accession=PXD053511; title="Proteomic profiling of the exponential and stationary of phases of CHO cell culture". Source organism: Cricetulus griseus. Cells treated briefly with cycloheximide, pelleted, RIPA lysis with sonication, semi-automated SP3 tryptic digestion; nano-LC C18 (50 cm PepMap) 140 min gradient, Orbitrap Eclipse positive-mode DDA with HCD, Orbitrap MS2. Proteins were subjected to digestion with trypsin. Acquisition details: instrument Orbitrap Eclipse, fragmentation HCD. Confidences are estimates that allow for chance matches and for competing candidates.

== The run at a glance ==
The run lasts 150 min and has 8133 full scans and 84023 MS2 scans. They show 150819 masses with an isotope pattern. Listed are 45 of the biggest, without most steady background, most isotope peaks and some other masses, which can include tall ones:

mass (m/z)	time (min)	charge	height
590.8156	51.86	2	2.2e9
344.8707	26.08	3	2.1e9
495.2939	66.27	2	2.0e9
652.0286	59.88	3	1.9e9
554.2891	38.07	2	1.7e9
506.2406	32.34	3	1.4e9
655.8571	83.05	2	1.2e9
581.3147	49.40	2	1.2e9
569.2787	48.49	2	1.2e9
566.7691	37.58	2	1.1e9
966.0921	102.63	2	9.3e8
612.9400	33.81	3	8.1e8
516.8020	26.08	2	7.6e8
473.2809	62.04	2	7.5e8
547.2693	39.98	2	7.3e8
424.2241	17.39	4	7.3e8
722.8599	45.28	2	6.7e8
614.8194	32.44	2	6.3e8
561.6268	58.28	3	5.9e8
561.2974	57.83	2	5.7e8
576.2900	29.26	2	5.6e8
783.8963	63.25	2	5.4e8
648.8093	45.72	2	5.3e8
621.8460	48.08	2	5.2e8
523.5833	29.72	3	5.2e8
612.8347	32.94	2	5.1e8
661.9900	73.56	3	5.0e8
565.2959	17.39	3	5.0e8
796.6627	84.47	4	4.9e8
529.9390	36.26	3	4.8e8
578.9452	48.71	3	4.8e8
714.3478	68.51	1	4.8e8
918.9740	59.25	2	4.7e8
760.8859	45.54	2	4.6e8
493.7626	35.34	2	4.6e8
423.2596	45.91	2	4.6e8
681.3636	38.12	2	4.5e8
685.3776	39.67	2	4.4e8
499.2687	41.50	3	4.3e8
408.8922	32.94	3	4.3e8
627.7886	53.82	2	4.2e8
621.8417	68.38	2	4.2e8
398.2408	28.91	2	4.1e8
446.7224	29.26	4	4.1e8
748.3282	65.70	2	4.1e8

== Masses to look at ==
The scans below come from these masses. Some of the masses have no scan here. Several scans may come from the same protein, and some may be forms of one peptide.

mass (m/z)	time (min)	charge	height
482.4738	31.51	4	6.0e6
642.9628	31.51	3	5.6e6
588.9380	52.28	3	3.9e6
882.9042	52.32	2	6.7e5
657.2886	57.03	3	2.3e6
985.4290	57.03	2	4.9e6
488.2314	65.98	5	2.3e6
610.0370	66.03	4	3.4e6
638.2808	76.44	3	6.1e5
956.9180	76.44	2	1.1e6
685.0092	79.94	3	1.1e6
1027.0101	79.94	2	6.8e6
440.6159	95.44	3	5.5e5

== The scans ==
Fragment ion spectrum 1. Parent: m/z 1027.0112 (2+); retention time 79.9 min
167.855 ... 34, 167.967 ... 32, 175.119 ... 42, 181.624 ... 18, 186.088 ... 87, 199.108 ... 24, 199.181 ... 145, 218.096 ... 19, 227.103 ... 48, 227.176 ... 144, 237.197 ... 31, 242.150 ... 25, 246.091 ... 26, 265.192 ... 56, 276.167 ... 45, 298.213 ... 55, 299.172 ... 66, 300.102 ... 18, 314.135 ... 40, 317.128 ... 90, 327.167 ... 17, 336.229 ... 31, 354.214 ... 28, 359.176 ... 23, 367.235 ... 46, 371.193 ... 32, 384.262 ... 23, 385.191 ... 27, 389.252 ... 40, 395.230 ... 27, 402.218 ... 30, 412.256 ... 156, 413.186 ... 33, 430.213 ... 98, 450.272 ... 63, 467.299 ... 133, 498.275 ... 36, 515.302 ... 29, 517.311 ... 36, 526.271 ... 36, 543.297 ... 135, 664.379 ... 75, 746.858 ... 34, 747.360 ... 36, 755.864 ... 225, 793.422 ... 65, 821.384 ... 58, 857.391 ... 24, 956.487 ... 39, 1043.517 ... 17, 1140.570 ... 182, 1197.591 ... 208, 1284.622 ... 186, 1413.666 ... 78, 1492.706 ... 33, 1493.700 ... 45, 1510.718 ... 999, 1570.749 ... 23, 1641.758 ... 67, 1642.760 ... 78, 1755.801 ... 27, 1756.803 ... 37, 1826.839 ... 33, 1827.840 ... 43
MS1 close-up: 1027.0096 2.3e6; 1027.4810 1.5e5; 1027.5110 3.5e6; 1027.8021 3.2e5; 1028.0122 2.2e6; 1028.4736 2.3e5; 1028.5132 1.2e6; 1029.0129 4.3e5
Sequences that fit:
1) LIANMPESGPSYEFQLTR: very high
Peak annotations: y1 (175.119); AN internal (186.088); PE-CO internal (199.108); a2 (199.181); NM-CO internal (218.096); PE internal (227.103); b2 (227.176); QL internal (242.150); NM internal (246.091); y2 (276.167); b3 (298.213); IAN internal (299.172); PES internal (314.135); ANM internal (317.128); a4 (384.262); y3 (389.252); b4-NH3 (395.230); b4 (412.256); IANM internal (430.213); a5 (515.302); y4 (517.311); b5-NH3 (526.271); b5 (543.297); y5 (664.379); y13-H2O++ (746.858); y13-H2O++ iso1 (747.360); y13++ (755.864); y6 (793.422); y14++ (821.384); y7 (956.487); y8 (1043.517); y9 (1140.570); y10 (1197.591); y11 (1284.622); y12 (1413.666); y13-H2O (1492.706); y13-NH3 (1493.700); y13 (1510.718); y14 (1641.758); y14 iso1 (1642.760); y15 (1755.801); y15 iso1 (1756.803); y16 (1826.839); y16 iso1 (1827.840)

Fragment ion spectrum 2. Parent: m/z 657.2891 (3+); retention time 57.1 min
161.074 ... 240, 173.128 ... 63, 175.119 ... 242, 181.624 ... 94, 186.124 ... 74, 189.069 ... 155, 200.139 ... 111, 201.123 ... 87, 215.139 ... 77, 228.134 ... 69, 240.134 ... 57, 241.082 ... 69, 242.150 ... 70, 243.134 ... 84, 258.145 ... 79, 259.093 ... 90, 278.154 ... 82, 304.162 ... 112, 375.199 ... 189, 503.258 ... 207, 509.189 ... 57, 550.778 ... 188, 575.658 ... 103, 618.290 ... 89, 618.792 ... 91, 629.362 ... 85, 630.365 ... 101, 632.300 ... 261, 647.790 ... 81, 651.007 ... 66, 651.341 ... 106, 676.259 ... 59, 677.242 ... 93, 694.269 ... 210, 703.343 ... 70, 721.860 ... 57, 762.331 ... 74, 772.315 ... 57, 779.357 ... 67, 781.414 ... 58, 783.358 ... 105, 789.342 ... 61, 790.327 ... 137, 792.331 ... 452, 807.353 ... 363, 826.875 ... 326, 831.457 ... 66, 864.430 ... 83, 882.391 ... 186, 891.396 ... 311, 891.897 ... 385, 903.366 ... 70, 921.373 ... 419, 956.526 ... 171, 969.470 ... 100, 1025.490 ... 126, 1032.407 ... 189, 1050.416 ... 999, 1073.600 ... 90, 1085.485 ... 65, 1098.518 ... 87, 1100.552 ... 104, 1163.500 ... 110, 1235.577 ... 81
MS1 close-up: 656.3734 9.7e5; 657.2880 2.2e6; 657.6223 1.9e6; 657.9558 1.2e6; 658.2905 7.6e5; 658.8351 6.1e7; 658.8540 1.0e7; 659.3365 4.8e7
Sequences that fit:
1) YSEEANLIEEC[Carbamidomethyl]EQAER: very high
Peak annotations: y1 (175.119); NL-CO internal (200.139); IE-CO internal (215.139); NL internal (228.134); EE-H2O internal (241.082); IE internal (243.134); EE internal (259.093); y2 (304.162); y3 (375.199); y4 (503.258); b4 (509.189); y5 (632.300); b6-H2O (676.259); b6-NH3 (677.242); b6 (694.269); a7 (779.357); b7-H2O (789.342); b7-NH3 (790.327); y6 (792.331); b7 (807.353); y7-H2O (903.366); y7 (921.373); y8-H2O (1032.407); y8 (1050.416); y9 (1163.500)

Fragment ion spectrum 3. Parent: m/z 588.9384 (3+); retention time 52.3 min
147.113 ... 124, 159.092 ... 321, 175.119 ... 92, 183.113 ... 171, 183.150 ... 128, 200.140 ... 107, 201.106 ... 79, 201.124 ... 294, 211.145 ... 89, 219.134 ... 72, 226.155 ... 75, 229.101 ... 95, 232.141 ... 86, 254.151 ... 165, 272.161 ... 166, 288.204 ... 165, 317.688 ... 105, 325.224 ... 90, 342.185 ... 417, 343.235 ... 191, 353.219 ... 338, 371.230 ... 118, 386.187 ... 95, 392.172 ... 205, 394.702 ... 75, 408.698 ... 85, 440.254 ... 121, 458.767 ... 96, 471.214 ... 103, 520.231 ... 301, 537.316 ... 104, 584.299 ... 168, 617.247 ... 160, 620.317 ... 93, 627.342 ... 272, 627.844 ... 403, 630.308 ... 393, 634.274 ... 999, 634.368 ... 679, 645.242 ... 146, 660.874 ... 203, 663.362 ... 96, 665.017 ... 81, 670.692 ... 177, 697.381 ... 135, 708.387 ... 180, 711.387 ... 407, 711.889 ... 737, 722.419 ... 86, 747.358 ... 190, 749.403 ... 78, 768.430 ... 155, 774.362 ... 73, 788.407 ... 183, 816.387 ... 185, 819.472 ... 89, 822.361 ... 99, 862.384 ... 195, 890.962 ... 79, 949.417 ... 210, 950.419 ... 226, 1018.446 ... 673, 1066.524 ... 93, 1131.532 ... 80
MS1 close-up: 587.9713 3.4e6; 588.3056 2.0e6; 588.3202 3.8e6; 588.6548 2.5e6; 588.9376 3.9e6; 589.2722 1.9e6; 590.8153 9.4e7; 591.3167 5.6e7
Sequences that fit:
1) KPC[Carbamidomethyl]PFWSDINQC[Carbamidomethyl]GR: very high
Peak annotations: Imm-W (159.092); y1 (175.119); b2 (226.155); y2 (232.141); b3 (386.187); y3 (392.172); b6++ (408.698); y4 (520.231); y5-NH3 (617.247); b5 (630.308); y5 (634.274); y6 (747.358); b6 (816.387); y7 (862.384); y8 (949.417); y8 iso1 (950.419); b8 (1018.446); b9 (1131.532)

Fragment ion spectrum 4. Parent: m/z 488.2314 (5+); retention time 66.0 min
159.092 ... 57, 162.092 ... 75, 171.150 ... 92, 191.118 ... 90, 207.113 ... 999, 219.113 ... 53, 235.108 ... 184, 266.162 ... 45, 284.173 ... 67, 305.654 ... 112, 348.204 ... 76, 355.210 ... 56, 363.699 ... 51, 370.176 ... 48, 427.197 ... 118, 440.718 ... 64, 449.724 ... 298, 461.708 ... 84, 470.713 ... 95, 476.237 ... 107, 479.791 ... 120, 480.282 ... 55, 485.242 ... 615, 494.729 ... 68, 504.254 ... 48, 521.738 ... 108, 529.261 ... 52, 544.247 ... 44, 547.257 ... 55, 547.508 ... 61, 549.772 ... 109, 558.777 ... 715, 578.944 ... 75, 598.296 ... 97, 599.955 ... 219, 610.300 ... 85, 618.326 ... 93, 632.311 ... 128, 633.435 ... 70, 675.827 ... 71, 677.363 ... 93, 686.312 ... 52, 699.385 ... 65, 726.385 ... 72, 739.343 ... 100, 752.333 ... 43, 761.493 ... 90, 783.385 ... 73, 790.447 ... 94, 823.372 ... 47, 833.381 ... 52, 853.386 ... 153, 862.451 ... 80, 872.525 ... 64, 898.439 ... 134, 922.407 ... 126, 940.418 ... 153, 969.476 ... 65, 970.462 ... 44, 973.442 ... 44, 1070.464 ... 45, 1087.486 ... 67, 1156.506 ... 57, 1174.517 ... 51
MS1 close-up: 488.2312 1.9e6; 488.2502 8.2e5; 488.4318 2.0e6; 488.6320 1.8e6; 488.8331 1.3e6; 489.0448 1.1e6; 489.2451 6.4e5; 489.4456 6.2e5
Sequences that fit:
1) SFPLHFDENSFFAGDKNEAHK: very high
Peak annotations: y4+++ (162.092); FA-CO internal (191.118); a2 (207.113); FA internal (219.113); b2 (235.108); y2-H2O (266.162); y2 (284.173); PLH internal (348.204); y3 (355.210); y6++ (363.699); y8-H2O++ (440.718); y8++ (449.724); y9-H2O++ (476.237); y9++ (485.242); b9++ (544.247); y10-H2O++ (549.772); y10++ (558.777); y5 (598.296); PLHFD internal (610.300); y11++ (632.311); y12++ (675.827); y6 (726.385); PLHFDE internal (739.343); y8 (898.439); y9 (969.476); b8 (973.442); b9-NH3 (1070.464); b9 (1087.486); b10-H2O (1156.506); b10 (1174.517)

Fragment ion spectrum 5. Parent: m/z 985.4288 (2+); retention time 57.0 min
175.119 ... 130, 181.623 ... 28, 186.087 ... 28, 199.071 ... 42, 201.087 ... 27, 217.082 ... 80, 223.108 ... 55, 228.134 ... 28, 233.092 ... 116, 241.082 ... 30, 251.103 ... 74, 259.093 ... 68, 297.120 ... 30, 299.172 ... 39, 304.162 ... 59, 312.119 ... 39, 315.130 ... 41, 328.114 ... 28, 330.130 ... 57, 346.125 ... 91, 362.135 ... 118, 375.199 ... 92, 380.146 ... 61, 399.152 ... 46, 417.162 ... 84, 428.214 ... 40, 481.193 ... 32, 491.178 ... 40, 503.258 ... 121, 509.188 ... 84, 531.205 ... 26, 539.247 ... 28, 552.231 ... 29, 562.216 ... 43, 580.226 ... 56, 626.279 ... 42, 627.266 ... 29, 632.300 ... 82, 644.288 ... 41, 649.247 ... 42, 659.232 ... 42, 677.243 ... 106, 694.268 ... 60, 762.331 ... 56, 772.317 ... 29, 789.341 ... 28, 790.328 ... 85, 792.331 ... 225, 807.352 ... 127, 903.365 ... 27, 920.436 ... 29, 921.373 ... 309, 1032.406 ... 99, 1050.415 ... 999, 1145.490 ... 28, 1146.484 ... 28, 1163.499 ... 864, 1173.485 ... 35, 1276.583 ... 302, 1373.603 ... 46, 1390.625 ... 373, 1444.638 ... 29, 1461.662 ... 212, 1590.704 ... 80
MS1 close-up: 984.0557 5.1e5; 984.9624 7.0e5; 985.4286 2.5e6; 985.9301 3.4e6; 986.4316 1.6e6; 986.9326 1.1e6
The same neutral mass as scan 2, in a different charge state and at about the same time. Recurring here: scan 2's y2, y3, y4, y5, y6, y7, y8 and y9.
Sequences that fit:
1) YSEEANLIEEC[Carbamidomethyl]EQAER: very high
Peak annotations: y1 (175.119); AN internal (186.087); SE-H2O internal (199.071); EA internal (201.087); SE internal (217.082); a2 (223.108); NL internal (228.134); b2-H2O (233.092); EE-H2O internal (241.082); b2 (251.103); EE internal (259.093); EAN-H2O internal (297.120); ANL internal (299.172); y2 (304.162); EEA-H2O internal (312.119); EAN internal (315.130); SEE-H2O internal (328.114); EEA internal (330.130); SEE internal (346.125); b3-H2O (362.135); y3 (375.199); b3 (380.146); SEEA internal (417.162); EANL internal (428.214); a4 (481.193); b4-H2O (491.178); y4 (503.258); b4 (509.188); a5 (552.231); b5-H2O (562.216); b5 (580.226); y5 (632.300); b6-NH3 (677.243); b6 (694.268); b7-H2O (789.341); b7-NH3 (790.328); y6 (792.331); b7 (807.352); y7-H2O (903.365); b8 (920.436); y7 (921.373); y8-H2O (1032.406); y8 (1050.415); y9-H2O (1145.490); y9-NH3 (1146.484); y9 (1163.499); y10 (1276.583); y11-NH3 (1373.603); y11 (1390.625); y12-NH3 (1444.638); y12 (1461.662); y13 (1590.704)

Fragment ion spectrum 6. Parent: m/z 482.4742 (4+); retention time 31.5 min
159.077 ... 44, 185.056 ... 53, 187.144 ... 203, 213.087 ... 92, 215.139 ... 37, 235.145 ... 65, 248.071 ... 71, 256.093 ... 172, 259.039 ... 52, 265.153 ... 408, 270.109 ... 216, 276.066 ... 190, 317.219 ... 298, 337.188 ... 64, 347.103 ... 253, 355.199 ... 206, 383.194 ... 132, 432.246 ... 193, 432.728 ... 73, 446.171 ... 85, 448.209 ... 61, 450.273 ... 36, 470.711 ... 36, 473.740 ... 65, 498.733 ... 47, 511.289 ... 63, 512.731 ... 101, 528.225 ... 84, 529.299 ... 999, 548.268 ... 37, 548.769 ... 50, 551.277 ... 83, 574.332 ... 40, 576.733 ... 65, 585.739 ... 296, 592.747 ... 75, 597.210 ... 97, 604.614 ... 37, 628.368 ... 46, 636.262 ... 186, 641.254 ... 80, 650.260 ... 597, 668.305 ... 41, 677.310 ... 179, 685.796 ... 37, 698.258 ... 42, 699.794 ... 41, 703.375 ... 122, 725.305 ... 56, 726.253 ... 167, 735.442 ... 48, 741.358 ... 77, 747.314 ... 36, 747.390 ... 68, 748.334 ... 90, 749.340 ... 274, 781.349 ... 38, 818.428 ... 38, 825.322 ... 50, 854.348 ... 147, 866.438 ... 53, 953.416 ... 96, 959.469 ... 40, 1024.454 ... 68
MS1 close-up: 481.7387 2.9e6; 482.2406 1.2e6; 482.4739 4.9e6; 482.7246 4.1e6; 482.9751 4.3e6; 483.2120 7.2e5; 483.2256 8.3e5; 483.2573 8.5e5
Sequences that fit:
1) DC[Carbamidomethyl]AVKPC[Carbamidomethyl]HSDEVPDGIK: very high
Peak annotations: PD internal (213.087); a2 (248.071); y5++ (265.153); PDG internal (270.109); b2 (276.066); y3 (317.219); b3 (347.103); PDGI internal (383.194); y4 (432.246); b4 (446.171); y5-H2O (511.289); b9++ (528.225); y5 (529.299); y10++ (548.769); y15+++ (551.277); b10-H2O++ (576.733); b10++ (585.739); PC[Carbamidomethyl]HSD internal (597.210); y16+++ (604.614); y6 (628.368); b11-H2O++ (641.254); b11++ (650.260); y12-H2O++ (668.305); y12++ (677.310); b12++ (699.794); PC[Carbamidomethyl]HSDE internal (726.253); y13++ (741.358); y9 (959.469)

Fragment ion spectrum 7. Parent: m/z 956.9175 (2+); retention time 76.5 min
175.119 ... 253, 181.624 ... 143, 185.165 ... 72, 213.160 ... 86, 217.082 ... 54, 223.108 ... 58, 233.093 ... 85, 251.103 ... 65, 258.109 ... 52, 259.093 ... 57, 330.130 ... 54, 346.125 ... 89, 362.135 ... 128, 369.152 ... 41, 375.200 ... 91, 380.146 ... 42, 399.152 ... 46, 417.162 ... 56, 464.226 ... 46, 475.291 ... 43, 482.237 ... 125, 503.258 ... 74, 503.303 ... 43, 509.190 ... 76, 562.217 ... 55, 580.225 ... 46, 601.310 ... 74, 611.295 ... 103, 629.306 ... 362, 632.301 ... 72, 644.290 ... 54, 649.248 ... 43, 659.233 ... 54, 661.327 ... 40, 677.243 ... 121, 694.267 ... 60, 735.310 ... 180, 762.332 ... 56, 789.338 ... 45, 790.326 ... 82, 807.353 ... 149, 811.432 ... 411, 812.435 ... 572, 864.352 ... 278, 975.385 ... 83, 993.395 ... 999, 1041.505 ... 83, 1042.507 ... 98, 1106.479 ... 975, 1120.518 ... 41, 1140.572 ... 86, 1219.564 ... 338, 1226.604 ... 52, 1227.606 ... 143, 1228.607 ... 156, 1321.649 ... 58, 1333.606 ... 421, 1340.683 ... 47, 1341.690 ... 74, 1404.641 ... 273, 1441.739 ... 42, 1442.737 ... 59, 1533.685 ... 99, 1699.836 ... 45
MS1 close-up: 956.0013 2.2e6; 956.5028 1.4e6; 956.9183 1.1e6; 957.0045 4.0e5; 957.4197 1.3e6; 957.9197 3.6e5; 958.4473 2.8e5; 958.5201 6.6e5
Against scan 5, the neutral mass is about 57.02 Da lighter. Shared peaks include scan 5's b4, b5, b6, b7, y1, y3, y4 and y5. Moved by the same mass: that scan's y6 to 735.310, y7 to 864.352, y8 to 993.395, y9 to 1106.479, y10 to 1219.564.
Sequences that fit:
1) YSEEANLIEECEQAER: very high
Peak annotations: y1 (175.119); SE internal (217.082); a2 (223.108); b2-H2O (233.093); b2 (251.103); EQ internal (258.109); EE internal (259.093); EEA internal (330.130); SEE internal (346.125); b3-H2O (362.135); y3 (375.200); b3 (380.146); SEEA internal (417.162); y4 (503.258); b4 (509.190); b5-H2O (562.217); b5 (580.225); y5 (632.301); b6-NH3 (677.243); b6 (694.267); y6 (735.310); b7-H2O (789.338); b7-NH3 (790.326); b7 (807.353); y7 (864.352); y8-H2O (975.385); y8 (993.395); y9 (1106.479); y10 (1219.564); y11 (1333.606); y12 (1404.641); y13 (1533.685)

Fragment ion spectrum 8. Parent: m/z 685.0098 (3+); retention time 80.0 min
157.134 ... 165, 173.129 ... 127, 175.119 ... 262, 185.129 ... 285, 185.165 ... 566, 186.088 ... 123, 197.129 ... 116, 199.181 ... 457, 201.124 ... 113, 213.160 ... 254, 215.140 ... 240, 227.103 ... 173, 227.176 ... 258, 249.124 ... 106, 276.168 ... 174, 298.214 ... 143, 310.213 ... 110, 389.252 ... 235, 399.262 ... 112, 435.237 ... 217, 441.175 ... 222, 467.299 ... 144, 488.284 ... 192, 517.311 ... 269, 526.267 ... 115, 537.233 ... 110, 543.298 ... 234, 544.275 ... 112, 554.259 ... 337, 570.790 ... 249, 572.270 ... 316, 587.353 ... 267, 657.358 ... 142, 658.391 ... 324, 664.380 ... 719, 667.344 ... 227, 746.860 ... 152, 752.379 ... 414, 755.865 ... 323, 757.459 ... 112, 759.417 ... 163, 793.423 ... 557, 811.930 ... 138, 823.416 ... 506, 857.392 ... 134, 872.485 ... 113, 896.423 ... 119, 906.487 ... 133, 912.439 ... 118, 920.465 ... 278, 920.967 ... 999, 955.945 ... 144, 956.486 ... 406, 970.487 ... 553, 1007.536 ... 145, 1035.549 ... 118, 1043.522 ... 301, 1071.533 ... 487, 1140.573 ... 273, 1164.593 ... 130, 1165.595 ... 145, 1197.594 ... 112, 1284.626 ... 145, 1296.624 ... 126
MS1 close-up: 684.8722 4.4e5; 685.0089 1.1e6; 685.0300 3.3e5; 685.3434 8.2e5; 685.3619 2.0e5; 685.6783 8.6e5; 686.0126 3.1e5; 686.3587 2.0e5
Same neutral mass as scan 1, in a different charge state and at about the same time. The peaks in common include that scan's y5, y6, y7, y8, y9, y10, y11 and y13++.
Sequences that fit:
1) LIANMPESGPSYEFQLTR: very high
Peak annotations: y1 (175.119); a2 (199.181); b2 (227.176); y2 (276.168); b3 (298.214); y3 (389.252); y4 (517.311); b5-NH3 (526.267); b5 (543.298); y9++ (570.790); y5 (664.380); y13-H2O++ (746.860); y13++ (755.865); y6 (793.423); b9-NH3 (896.423); y7 (956.486); y8 (1043.522); y9 (1140.573); y10 (1197.594); y11 (1284.626)
Likely co-fragmented peptide: ALITFAGM[Oxidation]IPYR/2 at m/z 684.87, with b2 (185.129); b4 (399.262); y3 (435.237); y6 (752.379); y7 (823.416); y8 (970.487); y9 (1071.533)

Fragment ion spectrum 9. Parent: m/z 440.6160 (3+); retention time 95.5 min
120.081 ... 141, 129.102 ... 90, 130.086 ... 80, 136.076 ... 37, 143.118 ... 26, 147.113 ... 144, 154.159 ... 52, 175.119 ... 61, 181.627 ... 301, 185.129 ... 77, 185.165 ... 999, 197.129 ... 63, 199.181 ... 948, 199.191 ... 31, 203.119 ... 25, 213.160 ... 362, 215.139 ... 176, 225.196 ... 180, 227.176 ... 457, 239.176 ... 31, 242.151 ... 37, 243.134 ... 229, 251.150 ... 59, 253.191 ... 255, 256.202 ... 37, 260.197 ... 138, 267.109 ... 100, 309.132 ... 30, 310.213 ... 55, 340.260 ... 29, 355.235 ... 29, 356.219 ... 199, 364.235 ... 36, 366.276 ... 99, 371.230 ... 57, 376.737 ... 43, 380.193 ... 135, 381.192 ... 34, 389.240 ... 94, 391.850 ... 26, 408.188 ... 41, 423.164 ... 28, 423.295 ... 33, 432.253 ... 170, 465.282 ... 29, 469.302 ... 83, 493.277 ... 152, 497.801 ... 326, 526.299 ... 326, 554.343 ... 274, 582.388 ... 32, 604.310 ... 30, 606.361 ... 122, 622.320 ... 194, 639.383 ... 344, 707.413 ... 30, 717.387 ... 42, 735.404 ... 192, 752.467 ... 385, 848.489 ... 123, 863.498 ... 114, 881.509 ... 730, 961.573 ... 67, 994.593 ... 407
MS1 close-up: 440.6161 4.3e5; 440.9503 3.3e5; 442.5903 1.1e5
Sequences that fit:
1) VLLLEILHEIK: very high
Peak annotations: y1-H2O (129.102); y1-NH3 (130.086); y1 (147.113); a2 (185.165); LL-CO internal (199.181); b2 (213.160); LE-CO internal (215.139); LL internal (227.176); LE internal (243.134); LH internal (251.150); y2 (260.197); HE internal (267.109); LLL internal (340.260); LLE internal (356.219); ILH internal (364.235); y3-H2O (371.230); y6++ (376.737); LHE internal (380.193); y3 (389.240); y7-H2O++ (432.253); LLLE internal (469.302); EILH internal (493.277); y8++ (497.801); y4 (526.299); y9++ (554.343); y5 (639.383); y6 (752.467); y7-H2O (863.498); y7 (881.509); y8 (994.593)

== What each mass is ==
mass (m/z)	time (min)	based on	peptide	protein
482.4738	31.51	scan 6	DC[Carbamidomethyl]AVKPC[Carbamidomethyl]HSDEVPDGIK	Ero1a
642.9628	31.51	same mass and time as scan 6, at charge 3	DC[Carbamidomethyl]AVKPC[Carbamidomethyl]HSDEVPDGIK	Ero1a
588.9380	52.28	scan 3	KPC[Carbamidomethyl]PFWSDINQC[Carbamidomethyl]GR	Ero1a
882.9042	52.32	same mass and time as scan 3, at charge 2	KPC[Carbamidomethyl]PFWSDINQC[Carbamidomethyl]GR	Ero1a
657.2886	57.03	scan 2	YSEEANLIEEC[Carbamidomethyl]EQAER	Ero1a
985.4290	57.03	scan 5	YSEEANLIEEC[Carbamidomethyl]EQAER	Ero1a
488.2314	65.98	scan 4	SFPLHFDENSFFAGDKNEAHK	Ero1a
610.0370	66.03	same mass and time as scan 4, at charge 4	SFPLHFDENSFFAGDKNEAHK	Ero1a
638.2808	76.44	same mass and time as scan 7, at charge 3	YSEEANLIEECEQAER	Ero1a
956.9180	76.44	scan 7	YSEEANLIEECEQAER	Ero1a
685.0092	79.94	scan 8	LIANMPESGPSYEFQLTR	Ero1a
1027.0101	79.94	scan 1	LIANMPESGPSYEFQLTR	Ero1a
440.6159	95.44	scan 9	VLLLEILHEIK	Ero1a

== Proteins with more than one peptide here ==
- Scans 1, 2, 3, 4, 5, 6, 7, 8 and 9: 6 peptides of ERO1-like protein alpha (Ero1a, A0A8C2LW91). These scans cover residues 83-96, 98-114, 120-135, 341-372 and 419-436 of its 467 residues.